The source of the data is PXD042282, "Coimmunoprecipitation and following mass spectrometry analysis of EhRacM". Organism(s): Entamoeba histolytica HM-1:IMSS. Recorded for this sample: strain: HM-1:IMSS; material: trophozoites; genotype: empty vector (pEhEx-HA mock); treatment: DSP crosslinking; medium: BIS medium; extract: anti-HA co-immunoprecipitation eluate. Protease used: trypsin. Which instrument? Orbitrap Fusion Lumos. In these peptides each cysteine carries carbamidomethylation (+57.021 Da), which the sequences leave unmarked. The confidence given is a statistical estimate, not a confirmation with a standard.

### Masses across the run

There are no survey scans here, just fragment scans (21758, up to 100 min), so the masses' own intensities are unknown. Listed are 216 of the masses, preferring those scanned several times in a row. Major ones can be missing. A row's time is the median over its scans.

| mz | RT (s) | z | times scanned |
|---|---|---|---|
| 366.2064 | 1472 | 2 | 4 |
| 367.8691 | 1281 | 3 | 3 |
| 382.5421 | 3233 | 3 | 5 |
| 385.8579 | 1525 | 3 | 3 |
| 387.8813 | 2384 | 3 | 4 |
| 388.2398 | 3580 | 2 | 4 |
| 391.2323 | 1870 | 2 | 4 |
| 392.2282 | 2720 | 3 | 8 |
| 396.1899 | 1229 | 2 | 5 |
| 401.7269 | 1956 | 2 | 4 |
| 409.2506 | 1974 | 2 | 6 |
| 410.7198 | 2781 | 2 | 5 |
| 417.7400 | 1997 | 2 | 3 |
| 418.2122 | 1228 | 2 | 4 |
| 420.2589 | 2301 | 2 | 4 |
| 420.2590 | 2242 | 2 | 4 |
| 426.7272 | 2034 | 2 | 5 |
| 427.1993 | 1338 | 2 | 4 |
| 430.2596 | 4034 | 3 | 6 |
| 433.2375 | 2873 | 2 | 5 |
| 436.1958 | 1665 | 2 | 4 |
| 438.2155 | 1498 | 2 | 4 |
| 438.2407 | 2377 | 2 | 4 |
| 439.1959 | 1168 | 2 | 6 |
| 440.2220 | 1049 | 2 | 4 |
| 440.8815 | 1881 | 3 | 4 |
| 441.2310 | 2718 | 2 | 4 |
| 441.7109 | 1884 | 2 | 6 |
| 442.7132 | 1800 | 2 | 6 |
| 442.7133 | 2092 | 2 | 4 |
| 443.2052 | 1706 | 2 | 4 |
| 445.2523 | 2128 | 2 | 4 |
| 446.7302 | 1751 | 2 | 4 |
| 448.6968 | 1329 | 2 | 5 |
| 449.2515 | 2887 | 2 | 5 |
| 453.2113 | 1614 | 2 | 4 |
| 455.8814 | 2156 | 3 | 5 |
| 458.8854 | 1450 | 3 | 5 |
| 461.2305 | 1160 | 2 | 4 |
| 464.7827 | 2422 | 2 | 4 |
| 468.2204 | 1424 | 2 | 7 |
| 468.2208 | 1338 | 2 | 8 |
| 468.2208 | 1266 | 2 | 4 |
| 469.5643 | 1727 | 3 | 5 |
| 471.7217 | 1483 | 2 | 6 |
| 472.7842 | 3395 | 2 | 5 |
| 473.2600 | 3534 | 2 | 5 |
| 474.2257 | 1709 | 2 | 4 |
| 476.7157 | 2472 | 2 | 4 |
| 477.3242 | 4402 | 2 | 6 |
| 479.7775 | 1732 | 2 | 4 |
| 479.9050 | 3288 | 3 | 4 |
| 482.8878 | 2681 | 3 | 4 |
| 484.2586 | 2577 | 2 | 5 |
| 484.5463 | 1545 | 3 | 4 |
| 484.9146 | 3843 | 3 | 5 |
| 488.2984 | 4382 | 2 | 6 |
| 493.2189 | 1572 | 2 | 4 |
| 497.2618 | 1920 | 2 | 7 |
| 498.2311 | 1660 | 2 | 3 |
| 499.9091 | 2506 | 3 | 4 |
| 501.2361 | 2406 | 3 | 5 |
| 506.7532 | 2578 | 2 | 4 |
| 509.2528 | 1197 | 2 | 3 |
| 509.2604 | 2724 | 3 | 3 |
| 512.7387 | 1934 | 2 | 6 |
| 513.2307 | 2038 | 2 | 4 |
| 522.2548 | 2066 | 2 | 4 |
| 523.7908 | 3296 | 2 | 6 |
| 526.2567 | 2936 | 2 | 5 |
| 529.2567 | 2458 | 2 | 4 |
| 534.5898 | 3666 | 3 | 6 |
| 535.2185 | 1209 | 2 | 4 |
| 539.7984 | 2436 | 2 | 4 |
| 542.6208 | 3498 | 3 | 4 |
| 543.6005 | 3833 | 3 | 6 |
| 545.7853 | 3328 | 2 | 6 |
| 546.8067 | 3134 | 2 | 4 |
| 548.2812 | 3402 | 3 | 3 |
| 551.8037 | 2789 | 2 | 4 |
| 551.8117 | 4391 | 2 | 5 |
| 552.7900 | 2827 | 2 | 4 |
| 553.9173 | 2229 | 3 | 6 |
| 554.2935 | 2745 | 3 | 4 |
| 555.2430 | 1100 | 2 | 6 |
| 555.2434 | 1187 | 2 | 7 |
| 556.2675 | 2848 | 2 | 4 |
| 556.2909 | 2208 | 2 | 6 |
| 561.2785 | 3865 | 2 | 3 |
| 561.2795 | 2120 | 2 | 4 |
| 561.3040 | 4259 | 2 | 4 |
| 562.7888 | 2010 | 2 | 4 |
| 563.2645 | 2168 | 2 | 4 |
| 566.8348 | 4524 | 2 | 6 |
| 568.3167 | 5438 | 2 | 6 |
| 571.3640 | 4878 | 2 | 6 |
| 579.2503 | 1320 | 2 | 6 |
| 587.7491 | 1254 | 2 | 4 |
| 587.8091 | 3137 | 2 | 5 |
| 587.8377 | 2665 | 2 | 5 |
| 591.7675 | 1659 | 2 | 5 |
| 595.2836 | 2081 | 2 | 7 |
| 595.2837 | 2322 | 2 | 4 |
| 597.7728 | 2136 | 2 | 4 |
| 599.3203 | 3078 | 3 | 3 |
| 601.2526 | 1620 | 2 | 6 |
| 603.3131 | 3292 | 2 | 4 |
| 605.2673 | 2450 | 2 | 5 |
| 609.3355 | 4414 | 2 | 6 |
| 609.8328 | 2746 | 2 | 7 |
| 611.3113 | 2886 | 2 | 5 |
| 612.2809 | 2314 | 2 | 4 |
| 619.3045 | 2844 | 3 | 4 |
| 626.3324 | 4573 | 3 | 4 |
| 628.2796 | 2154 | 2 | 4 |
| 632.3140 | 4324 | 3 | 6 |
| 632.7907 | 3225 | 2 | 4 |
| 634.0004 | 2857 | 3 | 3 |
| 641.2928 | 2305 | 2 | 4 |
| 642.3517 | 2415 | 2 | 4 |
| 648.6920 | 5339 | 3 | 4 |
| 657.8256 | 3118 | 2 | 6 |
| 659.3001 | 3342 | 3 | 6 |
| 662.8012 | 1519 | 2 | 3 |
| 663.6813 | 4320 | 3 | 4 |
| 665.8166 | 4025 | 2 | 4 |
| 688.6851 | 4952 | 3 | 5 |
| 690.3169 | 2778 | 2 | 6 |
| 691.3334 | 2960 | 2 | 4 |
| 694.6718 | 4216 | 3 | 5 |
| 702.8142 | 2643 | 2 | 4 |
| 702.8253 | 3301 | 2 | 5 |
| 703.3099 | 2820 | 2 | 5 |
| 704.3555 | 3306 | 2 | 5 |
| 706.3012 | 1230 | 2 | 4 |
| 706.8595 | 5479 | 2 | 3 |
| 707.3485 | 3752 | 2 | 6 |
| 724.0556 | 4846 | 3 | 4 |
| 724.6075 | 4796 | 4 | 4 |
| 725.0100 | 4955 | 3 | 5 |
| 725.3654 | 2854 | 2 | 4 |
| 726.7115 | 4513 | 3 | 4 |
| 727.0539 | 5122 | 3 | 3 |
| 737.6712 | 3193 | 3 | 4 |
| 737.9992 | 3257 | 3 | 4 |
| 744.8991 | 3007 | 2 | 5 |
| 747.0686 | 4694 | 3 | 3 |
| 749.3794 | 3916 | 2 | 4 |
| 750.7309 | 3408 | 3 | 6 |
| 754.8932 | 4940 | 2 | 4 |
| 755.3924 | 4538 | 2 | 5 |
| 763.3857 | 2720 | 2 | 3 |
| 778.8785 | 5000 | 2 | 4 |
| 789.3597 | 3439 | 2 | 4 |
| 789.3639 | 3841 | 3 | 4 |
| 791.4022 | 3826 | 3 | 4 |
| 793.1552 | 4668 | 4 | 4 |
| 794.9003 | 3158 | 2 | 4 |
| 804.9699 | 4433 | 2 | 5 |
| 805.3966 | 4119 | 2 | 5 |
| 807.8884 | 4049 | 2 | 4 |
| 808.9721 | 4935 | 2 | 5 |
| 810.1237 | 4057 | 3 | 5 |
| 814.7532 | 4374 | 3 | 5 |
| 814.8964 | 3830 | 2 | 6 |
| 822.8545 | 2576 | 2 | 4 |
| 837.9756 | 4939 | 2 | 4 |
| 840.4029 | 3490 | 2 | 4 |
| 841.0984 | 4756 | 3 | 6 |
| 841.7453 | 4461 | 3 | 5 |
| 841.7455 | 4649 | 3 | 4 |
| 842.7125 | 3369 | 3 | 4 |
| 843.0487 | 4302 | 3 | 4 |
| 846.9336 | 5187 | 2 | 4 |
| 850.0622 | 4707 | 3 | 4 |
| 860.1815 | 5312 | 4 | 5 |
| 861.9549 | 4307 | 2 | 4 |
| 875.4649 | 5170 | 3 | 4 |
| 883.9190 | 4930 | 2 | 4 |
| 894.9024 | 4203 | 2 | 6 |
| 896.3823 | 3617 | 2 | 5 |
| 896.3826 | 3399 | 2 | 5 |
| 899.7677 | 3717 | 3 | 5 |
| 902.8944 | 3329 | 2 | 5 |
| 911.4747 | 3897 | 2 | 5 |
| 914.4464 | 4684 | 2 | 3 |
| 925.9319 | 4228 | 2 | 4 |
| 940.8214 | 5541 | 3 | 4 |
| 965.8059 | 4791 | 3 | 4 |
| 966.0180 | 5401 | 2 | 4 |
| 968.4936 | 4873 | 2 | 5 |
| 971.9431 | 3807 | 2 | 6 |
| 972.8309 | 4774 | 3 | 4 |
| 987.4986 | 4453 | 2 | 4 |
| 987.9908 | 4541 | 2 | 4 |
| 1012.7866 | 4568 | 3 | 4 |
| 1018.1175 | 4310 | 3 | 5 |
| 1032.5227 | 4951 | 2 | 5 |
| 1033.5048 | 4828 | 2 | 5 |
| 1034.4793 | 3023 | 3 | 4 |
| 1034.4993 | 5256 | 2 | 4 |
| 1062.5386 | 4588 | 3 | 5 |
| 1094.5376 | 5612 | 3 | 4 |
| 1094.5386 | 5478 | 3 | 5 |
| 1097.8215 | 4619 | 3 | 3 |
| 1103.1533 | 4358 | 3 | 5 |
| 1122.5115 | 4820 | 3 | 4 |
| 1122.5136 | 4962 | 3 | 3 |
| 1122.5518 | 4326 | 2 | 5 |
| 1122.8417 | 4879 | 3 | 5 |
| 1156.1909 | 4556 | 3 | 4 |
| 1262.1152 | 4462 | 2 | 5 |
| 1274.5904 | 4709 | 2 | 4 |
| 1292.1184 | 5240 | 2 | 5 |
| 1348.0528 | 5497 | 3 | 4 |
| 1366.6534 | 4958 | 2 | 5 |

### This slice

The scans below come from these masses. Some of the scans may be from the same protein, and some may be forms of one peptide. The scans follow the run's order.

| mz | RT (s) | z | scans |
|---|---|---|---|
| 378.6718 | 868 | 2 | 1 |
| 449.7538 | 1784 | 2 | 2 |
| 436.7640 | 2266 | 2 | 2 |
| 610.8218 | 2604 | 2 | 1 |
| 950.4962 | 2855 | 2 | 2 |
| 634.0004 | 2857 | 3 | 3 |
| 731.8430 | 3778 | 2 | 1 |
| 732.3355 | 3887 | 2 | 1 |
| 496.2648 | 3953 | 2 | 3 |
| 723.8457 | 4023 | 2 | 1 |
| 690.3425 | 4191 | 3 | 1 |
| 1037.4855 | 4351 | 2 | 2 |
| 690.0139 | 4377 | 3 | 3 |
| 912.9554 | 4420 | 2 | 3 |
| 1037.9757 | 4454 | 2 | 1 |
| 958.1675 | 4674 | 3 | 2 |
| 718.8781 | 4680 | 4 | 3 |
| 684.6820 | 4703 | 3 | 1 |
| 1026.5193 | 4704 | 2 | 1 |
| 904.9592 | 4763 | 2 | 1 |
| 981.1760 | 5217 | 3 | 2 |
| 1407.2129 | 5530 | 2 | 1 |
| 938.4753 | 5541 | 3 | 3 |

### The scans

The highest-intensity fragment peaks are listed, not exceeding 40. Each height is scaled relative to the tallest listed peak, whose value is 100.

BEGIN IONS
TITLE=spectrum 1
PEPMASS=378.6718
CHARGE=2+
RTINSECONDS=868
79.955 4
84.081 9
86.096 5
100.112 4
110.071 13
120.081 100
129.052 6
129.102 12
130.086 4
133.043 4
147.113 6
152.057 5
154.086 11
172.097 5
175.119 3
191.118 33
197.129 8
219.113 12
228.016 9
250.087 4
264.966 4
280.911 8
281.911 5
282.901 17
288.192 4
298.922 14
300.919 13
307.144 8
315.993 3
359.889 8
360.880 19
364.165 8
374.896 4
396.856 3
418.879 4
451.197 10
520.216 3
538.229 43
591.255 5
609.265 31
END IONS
Sequences that fit:
1. FASSGCK	very high
Labelled peaks:
mz,ion
147.113,y1
307.144,y2
364.165,y3
451.197,y4
538.229,y5
609.265,y6
219.113,b2
129.102,y1-H2O
130.086,y1-NH3
520.216,y5-H2O
591.255,y6-H2O
191.118,a2
84.081,imm K-NH3
120.081,imm F
133.043,imm C(cam)

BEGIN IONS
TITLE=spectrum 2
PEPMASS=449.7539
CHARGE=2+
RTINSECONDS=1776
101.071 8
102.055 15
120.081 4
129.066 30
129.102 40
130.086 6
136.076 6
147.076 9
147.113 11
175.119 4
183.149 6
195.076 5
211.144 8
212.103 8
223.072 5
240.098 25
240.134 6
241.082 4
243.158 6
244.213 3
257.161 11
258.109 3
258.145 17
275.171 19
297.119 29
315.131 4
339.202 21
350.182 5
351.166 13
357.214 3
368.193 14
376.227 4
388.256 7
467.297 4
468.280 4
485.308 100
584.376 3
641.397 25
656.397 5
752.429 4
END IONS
Sequences that fit:
1. EQGVPLQK	very high
Labelled peaks:
mz,ion
147.113,y1
275.171,y2
388.256,y3
485.308,y4
243.158,y4(2+)
584.376,y5
641.397,y6
258.109,b2
315.131,b3
129.102,y1-H2O
130.086,y1-NH3
257.161,y2-H2O
258.145,y2-NH3
467.297,y4-H2O
468.280,y4-NH3
752.429,y7-NH3
240.098,b2-H2O
241.082,b2-NH3
297.119,b3-H2O
102.055,a1
183.149,PL-CO internal
211.144,PL internal
339.202,PLQ internal
101.071,imm Q

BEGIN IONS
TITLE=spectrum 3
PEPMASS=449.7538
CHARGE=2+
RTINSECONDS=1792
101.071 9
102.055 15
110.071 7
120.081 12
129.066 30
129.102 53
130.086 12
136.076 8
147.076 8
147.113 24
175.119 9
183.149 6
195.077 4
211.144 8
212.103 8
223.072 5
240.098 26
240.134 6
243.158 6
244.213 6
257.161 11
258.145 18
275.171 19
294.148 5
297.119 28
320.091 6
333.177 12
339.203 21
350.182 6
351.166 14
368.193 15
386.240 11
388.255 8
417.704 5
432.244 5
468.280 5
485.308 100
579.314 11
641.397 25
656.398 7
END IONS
The same precursor as scan 2 and at about the same time. Recurring here: that scan's y1, y2, y3, y4, y4(2+) and y6.
Sequences that fit:
1. EQGVPLQK	very high
Labelled peaks:
mz,ion
147.113,y1
275.171,y2
388.255,y3
485.308,y4
243.158,y4(2+)
641.397,y6
129.102,y1-H2O
130.086,y1-NH3
257.161,y2-H2O
258.145,y2-NH3
468.280,y4-NH3
240.098,b2-H2O
297.119,b3-H2O
102.055,a1
183.149,PL-CO internal
211.144,PL internal
339.203,PLQ internal
101.071,imm Q
Likely also present: DGM[Oxidation]FVGEK (2+, m/z 449.70): b3 320.091, y3 333.177, y4 432.244, y5 579.314

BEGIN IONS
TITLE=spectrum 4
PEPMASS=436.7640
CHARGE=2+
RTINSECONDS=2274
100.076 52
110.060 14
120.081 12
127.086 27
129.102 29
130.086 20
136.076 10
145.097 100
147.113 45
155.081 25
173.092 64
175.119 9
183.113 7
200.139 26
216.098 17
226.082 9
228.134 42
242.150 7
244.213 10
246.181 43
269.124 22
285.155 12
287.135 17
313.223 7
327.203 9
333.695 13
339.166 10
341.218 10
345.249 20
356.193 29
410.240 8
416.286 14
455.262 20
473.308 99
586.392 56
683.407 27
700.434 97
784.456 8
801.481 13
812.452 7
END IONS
Sequences that fit:
1. ATNLGAVVK	very high
Labelled peaks:
mz,ion
147.113,y1
246.181,y2
345.249,y3
416.286,y4
473.308,y5
586.392,y6
700.434,y7
801.481,y8
173.092,b2
287.135,b3
129.102,y1-H2O
130.086,y1-NH3
683.407,y7-NH3
784.456,y8-NH3
155.081,b2-H2O
269.124,b3-H2O
145.097,a2
200.139,NL-CO internal
216.098,TN internal
228.134,NL internal
242.150,LGA internal
285.155,NLG internal
327.203,GAVV internal
341.218,LGAV internal
356.193,NLGA internal

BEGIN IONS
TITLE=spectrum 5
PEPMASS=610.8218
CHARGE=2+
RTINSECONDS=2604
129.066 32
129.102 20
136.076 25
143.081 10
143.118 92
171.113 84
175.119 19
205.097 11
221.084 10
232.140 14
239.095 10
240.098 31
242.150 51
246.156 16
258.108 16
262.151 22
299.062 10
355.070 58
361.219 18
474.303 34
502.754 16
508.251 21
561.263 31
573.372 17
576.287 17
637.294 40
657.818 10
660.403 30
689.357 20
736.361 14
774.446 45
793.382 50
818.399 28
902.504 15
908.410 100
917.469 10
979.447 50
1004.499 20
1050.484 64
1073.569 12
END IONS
Sequences that fit:
1. FGNQNSVLVSR	very high
Labelled peaks:
mz,ion
175.119,y1
262.151,y2
361.219,y3
474.303,y4
573.372,y5
660.403,y6
774.446,y7
902.504,y8
1073.569,y10
205.097,b2
Likely also present: EQQEYFSVEKGEEAR (3+, m/z 610.28): y2 246.156, b2 258.108, y5 561.263, y6 689.357, y7 818.399, y8 917.469, y9 1004.499

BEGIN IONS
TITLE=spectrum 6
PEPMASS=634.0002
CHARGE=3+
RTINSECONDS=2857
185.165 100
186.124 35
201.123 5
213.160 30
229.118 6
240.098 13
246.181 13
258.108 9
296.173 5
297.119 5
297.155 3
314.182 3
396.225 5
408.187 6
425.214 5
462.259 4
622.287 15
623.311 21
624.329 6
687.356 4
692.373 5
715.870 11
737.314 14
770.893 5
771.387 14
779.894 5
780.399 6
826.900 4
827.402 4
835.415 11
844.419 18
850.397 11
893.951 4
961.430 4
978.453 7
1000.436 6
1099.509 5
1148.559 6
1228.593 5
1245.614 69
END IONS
Sequences that fit:
1. LVEQGKPGLQLDCSEVK	very high
Labelled peaks:
mz,ion
246.181,y2
462.259,y4
622.287,y5
737.314,y6
850.397,y7
978.453,y8
1148.559,y10
1245.614,y11
623.311,y11(2+)
687.356,y12(2+)
715.870,y13(2+)
779.894,y14(2+)
844.419,y15(2+)
893.951,y16(2+)
213.160,b2
961.430,y8-NH3
1228.593,y11-NH3
770.893,y14-H2O(2+)
771.387,y14-NH3(2+)
835.415,y15-H2O(2+)
396.225,b8-H2O(2+)
185.165,a2
186.124,GK internal
201.123,VE-CO internal
229.118,VE internal
240.098,EQ-H2O internal
258.108,EQ internal
314.182,QGK internal
780.399,y14(2+) 13C

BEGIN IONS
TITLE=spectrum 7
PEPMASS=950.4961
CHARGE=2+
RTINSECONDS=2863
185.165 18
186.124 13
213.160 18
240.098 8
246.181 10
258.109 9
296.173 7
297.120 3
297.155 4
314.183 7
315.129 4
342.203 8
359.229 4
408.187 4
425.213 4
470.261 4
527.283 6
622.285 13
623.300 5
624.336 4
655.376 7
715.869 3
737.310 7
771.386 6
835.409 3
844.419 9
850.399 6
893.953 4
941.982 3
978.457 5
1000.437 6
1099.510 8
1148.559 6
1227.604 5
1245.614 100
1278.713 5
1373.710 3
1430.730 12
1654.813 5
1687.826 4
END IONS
Same neutral mass as scan 6, at another charge and at about the same time. The peaks in common include that scan's y6, y7, y8, y10, y11, y13(2+), y15(2+) and y16(2+).
Sequences that fit:
1. LVEQGKPGLQLDCSEVK	very high
Labelled peaks:
mz,ion
246.181,y2
622.285,y5
737.310,y6
850.399,y7
978.457,y8
1148.559,y10
1245.614,y11
1373.710,y12
1430.730,y13
715.869,y13(2+)
1687.826,y15
844.419,y15(2+)
893.953,y16(2+)
213.160,b2
342.203,b3
470.261,b4
527.283,b5
655.376,b6
1278.713,b12
1654.813,b15
1227.604,y11-H2O
771.386,y14-NH3(2+)
835.409,y15-H2O(2+)
185.165,a2
941.982,precursor-NH3(2+)
186.124,GK internal
240.098,EQ-H2O internal
258.109,EQ internal
297.120,EQG-H2O internal
314.183,QGK internal
315.129,EQG internal
624.336,PGLQLD internal

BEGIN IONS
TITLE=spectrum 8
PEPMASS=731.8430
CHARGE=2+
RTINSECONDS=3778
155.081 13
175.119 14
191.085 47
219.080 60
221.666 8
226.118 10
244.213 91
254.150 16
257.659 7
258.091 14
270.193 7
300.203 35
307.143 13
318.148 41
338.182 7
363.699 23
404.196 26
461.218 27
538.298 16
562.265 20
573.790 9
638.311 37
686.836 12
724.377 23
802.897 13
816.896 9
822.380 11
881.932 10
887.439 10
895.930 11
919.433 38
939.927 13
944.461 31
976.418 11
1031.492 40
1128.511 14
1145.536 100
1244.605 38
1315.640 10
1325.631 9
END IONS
Sequences that fit:
1. M[Oxidation]AVNSGYWSLYR	very high
Labelled peaks:
mz,ion
175.119,y1
338.182,y2
538.298,y4
724.377,y5
887.439,y6
944.461,y7
1031.492,y8
1145.536,y9
1244.605,y10
1315.640,y11
219.080,b2
318.148,b3
1128.511,y9-NH3
155.081,b2-CH4SO
254.150,b3-CH4SO
191.085,a2

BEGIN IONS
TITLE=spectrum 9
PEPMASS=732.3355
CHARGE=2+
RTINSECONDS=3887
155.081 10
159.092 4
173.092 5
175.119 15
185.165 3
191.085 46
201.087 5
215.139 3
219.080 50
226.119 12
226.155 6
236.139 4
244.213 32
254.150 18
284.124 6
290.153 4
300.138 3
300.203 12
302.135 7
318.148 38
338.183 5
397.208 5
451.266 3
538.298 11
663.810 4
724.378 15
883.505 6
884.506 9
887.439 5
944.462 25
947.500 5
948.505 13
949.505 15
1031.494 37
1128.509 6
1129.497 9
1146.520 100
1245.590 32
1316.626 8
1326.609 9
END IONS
Against scan 8, this peptide measures about 0.99 Da heavier. The peaks in common include scan 8's b3, y1, y2, y4, y5, y6, y7 and y8. Moved by the same mass: that scan's y9 to 1146.520, y10 to 1245.590, y11 to 1316.626.
Sequences that fit:
1. M[Oxidation]AVN[Deamidated]SGYWSLYR	very high
Labelled peaks:
mz,ion
175.119,y1
338.183,y2
451.266,y3
538.298,y4
724.378,y5
887.439,y6
944.462,y7
1031.494,y8
1146.520,y9
1245.590,y10
1316.626,y11
219.080,b2
318.148,b3
1128.509,y9-H2O
1129.497,y9-NH3
155.081,b2-CH4SO
254.150,b3-CH4SO
300.138,b3-H2O
191.085,a2
290.153,a3
284.124,VN[Deamidated]S-H2O internal
302.135,VN[Deamidated]S internal
159.092,imm W

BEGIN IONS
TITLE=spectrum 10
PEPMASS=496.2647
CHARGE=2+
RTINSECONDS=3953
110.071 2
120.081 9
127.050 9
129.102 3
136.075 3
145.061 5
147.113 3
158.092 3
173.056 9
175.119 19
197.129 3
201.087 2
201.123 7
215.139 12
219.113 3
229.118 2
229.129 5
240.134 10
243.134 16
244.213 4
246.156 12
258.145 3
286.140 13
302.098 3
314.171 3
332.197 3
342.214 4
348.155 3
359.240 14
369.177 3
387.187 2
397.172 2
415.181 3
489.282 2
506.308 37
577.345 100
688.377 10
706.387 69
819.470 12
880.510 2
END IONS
Sequences that fit:
1. GDLEAFLAR	very high
Labelled peaks:
mz,ion
175.119,y1
246.156,y2
359.240,y3
506.308,y4
577.345,y5
706.387,y6
819.470,y7
173.056,b2
286.140,b3
415.181,b4
158.092,y1-NH3
229.129,y2-NH3
342.214,y3-NH3
489.282,y4-NH3
688.377,y6-H2O
397.172,b4-H2O
145.061,a2
258.145,a3
387.187,a4
201.087,EA internal
201.123,DL-CO internal
215.139,LE-CO internal
219.113,AF internal
229.118,DL internal
243.134,LE internal
314.171,LEA internal
332.197,AFL internal
348.155,EAF internal
120.081,imm F

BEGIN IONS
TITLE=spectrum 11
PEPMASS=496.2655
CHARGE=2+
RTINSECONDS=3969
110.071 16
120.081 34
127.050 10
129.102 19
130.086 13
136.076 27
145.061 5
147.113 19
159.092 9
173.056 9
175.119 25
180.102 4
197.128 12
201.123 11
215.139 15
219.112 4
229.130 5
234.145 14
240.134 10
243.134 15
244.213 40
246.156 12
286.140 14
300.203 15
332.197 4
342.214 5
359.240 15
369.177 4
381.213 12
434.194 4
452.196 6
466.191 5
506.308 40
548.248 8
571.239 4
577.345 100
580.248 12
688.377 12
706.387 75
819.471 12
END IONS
The same precursor as scan 10 and at about the same time. Shared peaks include scan 10's b3, y1, y2, y3, y4, y5, y6 and y7.
Sequences that fit:
1. GDLEAFLAR	very high
Labelled peaks:
mz,ion
175.119,y1
246.156,y2
359.240,y3
506.308,y4
577.345,y5
706.387,y6
819.471,y7
173.056,b2
286.140,b3
229.130,y2-NH3
342.214,y3-NH3
688.377,y6-H2O
145.061,a2
215.139,LE-CO internal
219.112,AF internal
243.134,LE internal
332.197,AFL internal
120.081,imm F

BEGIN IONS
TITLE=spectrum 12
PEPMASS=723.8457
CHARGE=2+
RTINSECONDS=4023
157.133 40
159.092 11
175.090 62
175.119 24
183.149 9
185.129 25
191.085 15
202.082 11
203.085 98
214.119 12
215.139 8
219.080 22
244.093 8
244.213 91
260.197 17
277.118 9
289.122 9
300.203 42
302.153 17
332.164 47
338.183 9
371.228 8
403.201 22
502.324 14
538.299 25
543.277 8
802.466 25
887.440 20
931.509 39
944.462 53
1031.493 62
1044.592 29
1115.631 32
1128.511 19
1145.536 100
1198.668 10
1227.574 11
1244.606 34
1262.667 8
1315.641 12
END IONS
Relative to scan 8, the neutral mass is about 15.99 Da lighter. Shared peaks include scan 8's y2, y4, y6, y7, y8, y9, y10 and y11. Moved by the same mass: that scan's b2 to 203.085, b3 to 302.153.
Sequences that fit:
1. MAVNSGYWSLYR	very high
Labelled peaks:
mz,ion
175.119,y1
338.183,y2
538.299,y4
887.440,y6
944.462,y7
1031.493,y8
1145.536,y9
1244.606,y10
1315.641,y11
203.085,b2
302.153,b3
1128.511,y9-NH3
1227.574,y10-NH3
175.090,a2
202.082,NS internal
214.119,VN internal
159.092,imm W
Likely also present: AIM[Oxidation]ALESNVLEIK (2+, m/z 723.90): b2 185.129, y2 260.197, b3 332.164, b4 403.201, y4 502.324, y7 802.466, y8 931.509, y9 1044.592, y10 1115.631, y11 1262.667

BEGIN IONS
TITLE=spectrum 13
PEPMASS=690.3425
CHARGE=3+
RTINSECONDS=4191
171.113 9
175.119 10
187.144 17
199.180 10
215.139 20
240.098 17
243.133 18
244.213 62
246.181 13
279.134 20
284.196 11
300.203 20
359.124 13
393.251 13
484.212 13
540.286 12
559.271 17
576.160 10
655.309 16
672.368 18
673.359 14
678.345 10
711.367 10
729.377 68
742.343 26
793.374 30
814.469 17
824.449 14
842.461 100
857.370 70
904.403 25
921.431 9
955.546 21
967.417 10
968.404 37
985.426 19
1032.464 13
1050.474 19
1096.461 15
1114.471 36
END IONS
Sequences that fit:
1. DKSEVLGLIEQN[Deamidated]SDM[Oxidation]FVK	very high
Labelled peaks:
mz,ion
246.181,y2
393.251,y3
540.286,y4
655.309,y5
742.343,y6
857.370,y7
985.426,y8
1114.471,y9
559.271,b5
729.377,b7
842.461,b8
955.546,b9
678.345,y6-CH4SO
793.374,y7-CH4SO
921.431,y8-CH4SO
967.417,y8-H2O
968.404,y8-NH3
484.212,y8-H2O(2+)
1050.474,y9-CH4SO
1096.461,y9-H2O
711.367,b7-H2O
824.449,b8-H2O
814.469,a8
171.113,LG internal
215.139,IE-CO internal
243.133,IE internal
284.196,LGL internal

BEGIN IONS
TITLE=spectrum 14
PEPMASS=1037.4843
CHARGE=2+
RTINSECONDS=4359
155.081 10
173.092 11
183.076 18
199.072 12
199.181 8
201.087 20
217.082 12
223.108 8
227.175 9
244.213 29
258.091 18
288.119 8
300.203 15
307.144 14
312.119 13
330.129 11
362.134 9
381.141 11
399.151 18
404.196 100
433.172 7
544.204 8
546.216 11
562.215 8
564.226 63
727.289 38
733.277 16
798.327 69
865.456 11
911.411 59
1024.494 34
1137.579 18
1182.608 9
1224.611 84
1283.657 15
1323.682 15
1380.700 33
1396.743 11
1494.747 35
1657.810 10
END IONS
Sequences that fit:
1. EAESYNGVSLIIAYCPCK	very high
Labelled peaks:
mz,ion
307.144,y2
404.196,y3
564.226,y4
727.289,y5
798.327,y6
911.411,y7
1024.494,y8
1137.579,y9
1224.611,y10
1323.682,y11
1380.700,y12
1494.747,y13
1657.810,y14
201.087,b2
330.129,b3
546.216,y4-H2O
183.076,b2-H2O
312.119,b3-H2O
399.151,b4-H2O
562.215,b5-H2O
733.277,b7-H2O
173.092,a2
199.072,ES-H2O internal
199.181,LI-CO internal
217.082,ES internal
227.175,LI internal
258.091,CP internal
288.119,AES internal

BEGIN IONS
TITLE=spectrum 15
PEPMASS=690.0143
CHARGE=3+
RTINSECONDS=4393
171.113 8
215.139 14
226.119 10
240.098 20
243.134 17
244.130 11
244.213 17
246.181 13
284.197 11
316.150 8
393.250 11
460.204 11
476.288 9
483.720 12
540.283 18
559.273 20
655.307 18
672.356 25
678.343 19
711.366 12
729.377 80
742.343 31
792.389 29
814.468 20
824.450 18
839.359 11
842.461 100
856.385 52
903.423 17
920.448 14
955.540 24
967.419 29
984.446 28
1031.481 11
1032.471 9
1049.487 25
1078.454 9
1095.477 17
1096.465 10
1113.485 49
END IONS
Against scan 13, this peptide measures about 0.98 Da lighter. Recurring here: scan 13's b7, b8, b9, y2, y3, y4, y5 and y6. Moved by the same mass: scan 13's y7 to 856.385, y8 to 984.446, y9 to 1113.485.
Sequences that fit:
1. DKSEVLGLIEQNSDM[Oxidation]FVK	very high
Labelled peaks:
mz,ion
246.181,y2
393.250,y3
540.283,y4
655.307,y5
742.343,y6
856.385,y7
984.446,y8
1113.485,y9
244.130,b2
460.204,b4
559.273,b5
672.356,b6
729.377,b7
842.461,b8
955.540,b9
476.288,y4-CH4SO
678.343,y6-CH4SO
792.389,y7-CH4SO
839.359,y7-NH3
920.448,y8-CH4SO
967.419,y8-NH3
483.720,y8-H2O(2+)
1049.487,y9-CH4SO
1095.477,y9-H2O
1096.465,y9-NH3
226.119,b2-H2O
711.366,b7-H2O
824.450,b8-H2O
903.423,b16-NH3(2+)
814.468,a8
171.113,LG internal
215.139,IE-CO internal
243.134,IE internal
284.197,LGL internal
316.150,SEV internal

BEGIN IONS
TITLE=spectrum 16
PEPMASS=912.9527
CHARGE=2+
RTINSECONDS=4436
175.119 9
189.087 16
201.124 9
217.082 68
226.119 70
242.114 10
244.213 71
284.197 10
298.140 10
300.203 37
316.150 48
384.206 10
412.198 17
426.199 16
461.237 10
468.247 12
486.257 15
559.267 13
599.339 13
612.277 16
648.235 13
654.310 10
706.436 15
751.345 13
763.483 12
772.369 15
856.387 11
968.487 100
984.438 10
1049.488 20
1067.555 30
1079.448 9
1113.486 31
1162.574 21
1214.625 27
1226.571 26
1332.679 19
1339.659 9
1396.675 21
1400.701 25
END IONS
Relative to scan 15, this peptide measures about 243.13 Da lighter. Shared peaks include scan 15's y7, y8 and y9. Moved by the same mass: scan 15's b5 to 316.150 (b3 here), b7 to 486.257 (b5 here), b8 to 599.339 (b6 here).
Sequences that fit:
1. SEVLGLIEQNSDM[Oxidation]FVK	very high
Labelled peaks:
mz,ion
856.387,y7
984.438,y8
1113.486,y9
1226.571,y10
1339.659,y11
1396.675,y12
217.082,b2
316.150,b3
486.257,b5
599.339,b6
1049.488,y9-CH4SO
1162.574,y10-CH4SO
1332.679,y12-CH4SO
298.140,b3-H2O
468.247,b5-H2O
189.087,a2
284.197,LGL internal

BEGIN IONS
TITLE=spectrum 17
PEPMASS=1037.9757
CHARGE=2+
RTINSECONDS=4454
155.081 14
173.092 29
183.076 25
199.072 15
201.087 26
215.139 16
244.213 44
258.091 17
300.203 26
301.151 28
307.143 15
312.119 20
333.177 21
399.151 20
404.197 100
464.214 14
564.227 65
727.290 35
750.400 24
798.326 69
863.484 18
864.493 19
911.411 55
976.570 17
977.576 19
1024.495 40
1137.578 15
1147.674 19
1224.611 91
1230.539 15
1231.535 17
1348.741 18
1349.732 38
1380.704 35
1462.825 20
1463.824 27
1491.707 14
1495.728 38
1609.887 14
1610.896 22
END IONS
Relative to scan 14, this peptide measures about 0.98 Da heavier. The peaks in common include scan 14's y4, y5, y6, y7, y8, y9, y10 and y12. Moved by the same mass: that scan's y13 to 1495.728.
Sequences that fit:
1. EAESYN[Deamidated]GVSLIIAYCPCK	very high
Labelled peaks:
mz,ion
307.143,y2
404.197,y3
564.227,y4
727.290,y5
798.326,y6
911.411,y7
1024.495,y8
1137.578,y9
1224.611,y10
1380.704,y12
1495.728,y13
201.087,b2
183.076,b2-H2O
312.119,b3-H2O
399.151,b4-H2O
173.092,a2
258.091,CP internal

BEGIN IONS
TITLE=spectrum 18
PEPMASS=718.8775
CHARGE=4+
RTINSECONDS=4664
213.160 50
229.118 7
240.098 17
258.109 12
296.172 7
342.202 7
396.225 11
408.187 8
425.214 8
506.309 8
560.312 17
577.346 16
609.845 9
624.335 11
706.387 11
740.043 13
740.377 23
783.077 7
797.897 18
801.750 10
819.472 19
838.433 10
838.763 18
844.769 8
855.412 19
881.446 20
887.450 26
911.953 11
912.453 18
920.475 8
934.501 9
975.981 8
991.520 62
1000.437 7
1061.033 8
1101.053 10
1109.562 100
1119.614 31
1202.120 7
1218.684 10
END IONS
Relative to scan 6, this peptide measures about 972.50 Da heavier. The peaks in common include that scan's b2. Shifted by that mass, divided by the ion's charge: that scan's y2 to 1218.684 (y11 here), y11(2+) to 1109.562 (y20(2+) here), y13(2+) to 1202.120 (y22(2+) here).
Sequences that fit:
1. LVEQGKPGLQLDCSEVKGDLEAFLAR	very high
Labelled peaks:
mz,ion
506.309,y4
577.346,y5
706.387,y6
819.472,y7
934.501,y8
991.520,y9
1119.614,y10
560.312,y10(2+)
1218.684,y11
609.845,y11(2+)
797.897,y14(2+)
855.412,y15(2+)
911.953,y16(2+)
975.981,y17(2+)
1061.033,y19(2+)
1109.562,y20(2+)
740.043,y20(3+)
1202.120,y22(2+)
801.750,y22(3+)
887.450,y24(3+)
920.475,y25(3+)
213.160,b2
342.202,b3
838.763,b23(3+)
1101.053,y20-NH3(2+)
396.225,b8-H2O(2+)
229.118,VE internal
240.098,EQ-H2O internal
258.109,EQ internal
624.335,PGLQLD internal
740.377,y20(3+) 13C
912.453,y16(2+) 13C

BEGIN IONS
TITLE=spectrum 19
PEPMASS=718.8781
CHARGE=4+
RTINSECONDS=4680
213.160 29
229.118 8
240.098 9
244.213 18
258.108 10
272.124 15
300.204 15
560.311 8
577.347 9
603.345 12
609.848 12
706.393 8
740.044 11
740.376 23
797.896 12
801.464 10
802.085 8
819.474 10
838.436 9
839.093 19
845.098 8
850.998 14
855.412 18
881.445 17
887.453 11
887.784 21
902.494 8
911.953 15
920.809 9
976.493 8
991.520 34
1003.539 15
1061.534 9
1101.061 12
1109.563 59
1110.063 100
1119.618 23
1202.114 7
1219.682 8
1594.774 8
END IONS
Same precursor as scan 18 and at about the same time. Recurring here: scan 18's y11(2+), y14(2+), y15(2+), y16(2+), y20(2+), y20(3+), y22(2+) and y24(3+).
Sequences that fit:
1. LVEQGKPGLQLDCSEVKGDLEAFLAR	high
Labelled peaks:
mz,ion
577.347,y5
706.393,y6
819.474,y7
991.520,y9
1119.618,y10
560.311,y10(2+)
609.848,y11(2+)
1594.774,y14
797.896,y14(2+)
855.412,y15(2+)
911.953,y16(2+)
1109.563,y20(2+)
740.044,y20(3+)
1202.114,y22(2+)
887.453,y24(3+)
213.160,b2
801.464,y7-H2O
1101.061,y20-NH3(2+)
229.118,VE internal
240.098,EQ-H2O internal
258.108,EQ internal
740.376,y20(3+) 13C
887.784,y24(3+) 13C
1110.063,y20(2+) 13C

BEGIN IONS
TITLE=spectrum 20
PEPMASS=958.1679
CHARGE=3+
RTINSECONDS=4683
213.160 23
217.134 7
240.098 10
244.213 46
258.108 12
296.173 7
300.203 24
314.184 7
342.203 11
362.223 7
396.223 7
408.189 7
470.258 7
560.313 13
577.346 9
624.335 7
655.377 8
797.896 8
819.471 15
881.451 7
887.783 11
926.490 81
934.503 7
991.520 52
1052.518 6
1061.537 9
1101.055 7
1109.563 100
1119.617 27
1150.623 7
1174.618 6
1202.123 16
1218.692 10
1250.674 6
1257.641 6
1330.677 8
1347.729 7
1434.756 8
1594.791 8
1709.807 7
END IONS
Same neutral mass as scan 18, at another charge and at about the same time. The peaks in common include that scan's y8, y9, y10, y10(2+), y11, y14(2+), y20(2+) and y22(2+).
Sequences that fit:
1. LVEQGKPGLQLDCSEVKGDLEAFLAR	very high
Labelled peaks:
mz,ion
577.346,y5
819.471,y7
934.503,y8
991.520,y9
1119.617,y10
560.313,y10(2+)
1218.692,y11
1347.729,y12
1434.756,y13
1594.791,y14
797.896,y14(2+)
1709.807,y15
1109.563,y20(2+)
1202.123,y22(2+)
1330.677,y24(2+)
213.160,b2
342.203,b3
470.258,b4
655.377,b6
1257.641,b23(2+)
1052.518,y19-NH3(2+)
1101.055,y20-NH3(2+)
396.223,b8-H2O(2+)
240.098,EQ-H2O internal
258.108,EQ internal
314.184,QGK internal
624.335,PGLQLD internal

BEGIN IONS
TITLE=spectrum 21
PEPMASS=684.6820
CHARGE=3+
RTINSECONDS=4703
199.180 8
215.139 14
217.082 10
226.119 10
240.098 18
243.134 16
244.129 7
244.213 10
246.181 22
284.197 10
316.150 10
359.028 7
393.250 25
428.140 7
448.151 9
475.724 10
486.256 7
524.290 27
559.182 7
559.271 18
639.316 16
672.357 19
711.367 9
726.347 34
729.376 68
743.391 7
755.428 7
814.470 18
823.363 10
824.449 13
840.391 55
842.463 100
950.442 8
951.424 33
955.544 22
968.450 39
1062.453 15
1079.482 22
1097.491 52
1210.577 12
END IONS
Compared with scan 15, the neutral mass is about 16.00 Da lighter. The peaks in common include that scan's b2, b5, b6, b7, b8, b9, y2 and y3. Moved by the same mass: scan 15's y4 to 524.290, y5 to 639.316, y6 to 726.347, y7 to 840.391, y8 to 968.450.
Sequences that fit:
1. DKSEVLGLIEQNSDMFVK	very high
Labelled peaks:
mz,ion
246.181,y2
393.250,y3
524.290,y4
639.316,y5
726.347,y6
840.391,y7
968.450,y8
1097.491,y9
1210.577,y10
244.129,b2
559.271,b5
672.357,b6
729.376,b7
842.463,b8
955.544,b9
823.363,y7-NH3
950.442,y8-H2O
951.424,y8-NH3
475.724,y8-H2O(2+)
1079.482,y9-H2O
226.119,b2-H2O
711.367,b7-H2O
824.449,b8-H2O
814.470,a8
215.139,IE-CO internal
217.082,SE internal
243.134,IE internal
284.197,LGL internal
316.150,SEV internal
448.151,NSDM internal

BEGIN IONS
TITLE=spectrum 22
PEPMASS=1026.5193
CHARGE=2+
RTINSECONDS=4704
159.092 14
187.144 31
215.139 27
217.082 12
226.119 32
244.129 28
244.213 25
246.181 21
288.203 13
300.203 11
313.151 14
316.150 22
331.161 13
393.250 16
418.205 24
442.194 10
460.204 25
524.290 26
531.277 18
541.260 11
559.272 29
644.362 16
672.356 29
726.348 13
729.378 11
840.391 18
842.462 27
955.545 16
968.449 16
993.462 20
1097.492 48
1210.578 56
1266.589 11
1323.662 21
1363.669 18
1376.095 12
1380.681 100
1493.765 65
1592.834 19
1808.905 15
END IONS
Same neutral mass as scan 21, at another charge and at about the same time. Shared peaks include that scan's y2, y3, y4, y6, y7, y8, y9 and y10.
Sequences that fit:
1. DKSEVLGLIEQNSDMFVK	very high
Labelled peaks:
mz,ion
246.181,y2
393.250,y3
524.290,y4
726.348,y6
840.391,y7
968.449,y8
1097.492,y9
1210.578,y10
1323.662,y11
1380.681,y12
1493.765,y13
1592.834,y14
1808.905,y16
244.129,b2
331.161,b3
460.204,b4
559.272,b5
672.356,b6
729.378,b7
842.462,b8
955.545,b9
226.119,b2-H2O
313.151,b3-H2O
442.194,b4-H2O
541.260,b5-H2O
531.277,a5
644.362,a6
217.082,SE internal
316.150,SEV internal

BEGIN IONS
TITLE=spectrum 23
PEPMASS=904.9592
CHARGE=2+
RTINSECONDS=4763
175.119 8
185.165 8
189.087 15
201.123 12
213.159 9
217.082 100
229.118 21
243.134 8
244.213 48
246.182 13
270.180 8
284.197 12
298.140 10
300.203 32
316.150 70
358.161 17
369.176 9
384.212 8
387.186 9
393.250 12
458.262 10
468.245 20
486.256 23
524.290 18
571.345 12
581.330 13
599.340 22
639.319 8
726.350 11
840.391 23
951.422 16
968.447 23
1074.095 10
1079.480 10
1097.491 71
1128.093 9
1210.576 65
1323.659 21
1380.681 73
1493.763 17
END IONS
Against scan 16, the neutral mass is about 15.99 Da lighter. Recurring here: scan 16's b2, b3, b5 and b6. Moved by the same mass: that scan's y7 to 840.391, y8 to 968.447, y9 to 1097.491, y10 to 1210.576, y11 to 1323.659.
Sequences that fit:
1. SEVLGLIEQNSDMFVK	very high
Labelled peaks:
mz,ion
246.182,y2
393.250,y3
524.290,y4
639.319,y5
726.350,y6
840.391,y7
968.447,y8
1097.491,y9
1210.576,y10
1323.659,y11
1380.681,y12
1493.763,y13
217.082,b2
316.150,b3
486.256,b5
599.340,b6
951.422,y8-NH3
1079.480,y9-H2O
298.140,b3-H2O
468.245,b5-H2O
581.330,b6-H2O
189.087,a2
458.262,a5
571.345,a6
185.165,VL-CO internal
201.123,EV-CO internal
213.159,VL internal
229.118,EV internal
243.134,IE internal
270.180,VLG internal
284.197,LGL internal

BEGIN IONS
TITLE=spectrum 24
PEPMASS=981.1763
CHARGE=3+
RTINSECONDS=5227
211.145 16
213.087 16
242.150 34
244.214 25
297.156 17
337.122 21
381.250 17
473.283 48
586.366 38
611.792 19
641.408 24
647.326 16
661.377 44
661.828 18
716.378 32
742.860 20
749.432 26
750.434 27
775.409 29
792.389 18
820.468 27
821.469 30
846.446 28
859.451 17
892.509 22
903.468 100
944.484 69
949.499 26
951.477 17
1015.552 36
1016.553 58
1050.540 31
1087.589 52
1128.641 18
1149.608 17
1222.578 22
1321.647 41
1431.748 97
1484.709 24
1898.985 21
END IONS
Sequences that fit:
1. KDLGAIAM[Oxidation]AYGDVYVASIALGANPAQAFK	high
Labelled peaks:
mz,ion
775.409,y7
846.446,y8
903.468,y9
1016.553,y10
1087.589,y11
1222.578,b12
611.792,b12(2+)
1321.647,b13
1484.709,b14
742.860,b14(2+)
792.389,b15(2+)
242.150,LGA internal
297.156,PAQ internal

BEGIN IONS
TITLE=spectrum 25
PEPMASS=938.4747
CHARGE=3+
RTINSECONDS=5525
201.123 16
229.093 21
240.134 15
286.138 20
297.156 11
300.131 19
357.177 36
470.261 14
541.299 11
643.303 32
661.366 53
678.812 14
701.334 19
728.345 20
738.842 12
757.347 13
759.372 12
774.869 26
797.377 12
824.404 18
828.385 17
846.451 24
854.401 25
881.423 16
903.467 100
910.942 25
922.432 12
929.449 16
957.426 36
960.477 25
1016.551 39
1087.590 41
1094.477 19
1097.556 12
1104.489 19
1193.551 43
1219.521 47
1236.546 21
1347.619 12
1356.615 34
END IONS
Against scan 24, the neutral mass is about 128.10 Da lighter. Shared peaks include scan 24's y8, y9, y10 and y11. Shifted by that mass: that scan's b12 to 1094.477 (b11 here), b13 to 1193.551 (b12 here), b14 to 1356.615 (b13 here).
Sequences that fit:
1. DLGAIAM[Oxidation]AYGDVYVASIALGANPAQAFK	very high
Labelled peaks:
mz,ion
661.366,y6
846.451,y8
903.467,y9
1016.551,y10
1087.590,y11
286.138,b3
357.177,b4
470.261,b5
541.299,b6
759.372,b8
922.432,b9
1094.477,b11
1193.551,b12
1356.615,b13
201.123,a2
297.156,PAQ internal

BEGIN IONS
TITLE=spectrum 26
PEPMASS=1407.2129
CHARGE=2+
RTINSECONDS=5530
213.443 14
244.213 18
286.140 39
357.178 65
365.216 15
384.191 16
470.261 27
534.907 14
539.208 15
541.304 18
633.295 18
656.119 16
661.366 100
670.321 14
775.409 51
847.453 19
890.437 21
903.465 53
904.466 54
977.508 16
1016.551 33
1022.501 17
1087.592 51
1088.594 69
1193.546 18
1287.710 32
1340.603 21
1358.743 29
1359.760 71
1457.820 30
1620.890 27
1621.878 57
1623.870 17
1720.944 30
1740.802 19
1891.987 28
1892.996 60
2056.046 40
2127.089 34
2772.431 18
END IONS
Same neutral mass as scan 25, at another charge and at about the same time. Shared peaks include scan 25's b4, b5, b6, b12, y6, y9, y10 and y11.
Sequences that fit:
1. DLGAIAM[Oxidation]AYGDVYVASIALGANPAQAFK	very high
Labelled peaks:
mz,ion
365.216,y3
661.366,y6
775.409,y7
903.465,y9
1016.551,y10
1087.592,y11
1287.710,y13
1358.743,y14
1457.820,y15
1620.890,y16
1891.987,y19
286.140,b3
357.178,b4
470.261,b5
541.304,b6
1193.546,b12
670.321,b7-H2O
904.466,y9 13C
1088.594,y11 13C
1892.996,y19 13C

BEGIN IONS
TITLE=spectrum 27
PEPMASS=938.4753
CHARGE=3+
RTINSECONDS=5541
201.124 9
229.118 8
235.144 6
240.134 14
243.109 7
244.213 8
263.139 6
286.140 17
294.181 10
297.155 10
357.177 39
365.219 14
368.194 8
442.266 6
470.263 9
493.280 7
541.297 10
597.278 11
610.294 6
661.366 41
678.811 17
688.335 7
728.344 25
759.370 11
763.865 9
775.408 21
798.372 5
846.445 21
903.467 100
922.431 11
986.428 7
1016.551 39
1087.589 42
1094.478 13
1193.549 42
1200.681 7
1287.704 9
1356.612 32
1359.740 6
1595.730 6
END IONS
The same precursor as scan 25 and at about the same time. Recurring here: scan 25's b11, b12, b13, y6, y8, y9, y10 and y11.
Sequences that fit:
1. DLGAIAM[Oxidation]AYGDVYVASIALGANPAQAFK	very high
Labelled peaks:
mz,ion
294.181,y2
365.219,y3
493.280,y4
661.366,y6
775.408,y7
846.445,y8
903.467,y9
1016.551,y10
1087.589,y11
1200.681,y12
1287.704,y13
229.118,b2
286.140,b3
357.177,b4
470.263,b5
541.297,b6
688.335,b7
759.370,b8
922.431,b9
1094.478,b11
1193.549,b12
1356.612,b13
1595.730,b16-H2O
201.124,a2
442.266,a5
235.144,VY-CO internal
243.109,GAN internal
263.139,VY internal
297.155,PAQ internal
368.194,PAQA internal

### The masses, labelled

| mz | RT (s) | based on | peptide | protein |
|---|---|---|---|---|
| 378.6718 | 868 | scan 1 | FASSGCK | pyruvate dehydrogenase (NADP(+)) (C4LTX6) |
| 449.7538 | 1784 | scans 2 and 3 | EQGVPLQK | pyruvate dehydrogenase (NADP(+)) (C4LTX6) |
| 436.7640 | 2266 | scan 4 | ATNLGAVVK | pyruvate dehydrogenase (NADP(+)) (C4LTX6) |
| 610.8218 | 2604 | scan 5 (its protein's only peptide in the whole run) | FGNQNSVLVSR | Uncharacterized protein (B1N3D8) (rests on one peptide) |
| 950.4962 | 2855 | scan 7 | LVEQGKPGLQLDCSEVK | pyruvate dehydrogenase (NADP(+)) (C4LTX6) |
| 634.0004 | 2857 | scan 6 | LVEQGKPGLQLDCSEVK | pyruvate dehydrogenase (NADP(+)) (C4LTX6) |
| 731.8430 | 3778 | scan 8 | M[Oxidation]AVNSGYWSLYR | pyruvate dehydrogenase (NADP(+)) (C4LTX6) |
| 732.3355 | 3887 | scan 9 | M[Oxidation]AVN[Deamidated]SGYWSLYR | pyruvate dehydrogenase (NADP(+)) (C4LTX6) |
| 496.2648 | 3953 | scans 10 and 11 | GDLEAFLAR | pyruvate dehydrogenase (NADP(+)) (C4LTX6) |
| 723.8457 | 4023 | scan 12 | MAVNSGYWSLYR | pyruvate dehydrogenase (NADP(+)) (C4LTX6) |
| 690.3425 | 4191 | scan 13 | DKSEVLGLIEQN[Deamidated]SDM[Oxidation]FVK | pyruvate dehydrogenase (NADP(+)) (C4LTX6) |
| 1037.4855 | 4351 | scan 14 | EAESYNGVSLIIAYCPCK | pyruvate dehydrogenase (NADP(+)) (C4LTX6) |
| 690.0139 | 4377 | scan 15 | DKSEVLGLIEQNSDM[Oxidation]FVK | pyruvate dehydrogenase (NADP(+)) (C4LTX6) |
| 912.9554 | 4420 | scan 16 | SEVLGLIEQNSDM[Oxidation]FVK | pyruvate dehydrogenase (NADP(+)) (C4LTX6) |
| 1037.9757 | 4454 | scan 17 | EAESYN[Deamidated]GVSLIIAYCPCK | pyruvate dehydrogenase (NADP(+)) (C4LTX6) |
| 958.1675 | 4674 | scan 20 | LVEQGKPGLQLDCSEVKGDLEAFLAR | pyruvate dehydrogenase (NADP(+)) (C4LTX6) |
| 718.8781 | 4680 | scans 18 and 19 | LVEQGKPGLQLDCSEVKGDLEAFLAR | pyruvate dehydrogenase (NADP(+)) (C4LTX6) |
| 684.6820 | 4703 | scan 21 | DKSEVLGLIEQNSDMFVK | pyruvate dehydrogenase (NADP(+)) (C4LTX6) |
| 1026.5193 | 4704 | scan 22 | DKSEVLGLIEQNSDMFVK | pyruvate dehydrogenase (NADP(+)) (C4LTX6) |
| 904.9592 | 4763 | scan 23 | SEVLGLIEQNSDMFVK | pyruvate dehydrogenase (NADP(+)) (C4LTX6) |
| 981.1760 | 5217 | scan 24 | KDLGAIAM[Oxidation]AYGDVYVASIALGANPAQAFK | pyruvate dehydrogenase (NADP(+)) (C4LTX6) |
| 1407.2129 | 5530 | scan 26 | DLGAIAM[Oxidation]AYGDVYVASIALGANPAQAFK | pyruvate dehydrogenase (NADP(+)) (C4LTX6) |
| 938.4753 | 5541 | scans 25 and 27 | DLGAIAM[Oxidation]AYGDVYVASIALGANPAQAFK | pyruvate dehydrogenase (NADP(+)) (C4LTX6) |

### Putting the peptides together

- Scans 1, 2, 3, 4, 6, 7, 8, 9, 10, 11, 12, 13, 14, 15, 16, 17, 18, 19, 20, 21, 22, 23, 24, 25, 26 and 27: 12 peptides of pyruvate dehydrogenase (NADP(+)) (EHI_051060, C4LTX6). These scans cover residues 931-948, 998-1013, 1017-1045, 1049-1074, 1081-1092 and 1097-1122 of its 1162 residues.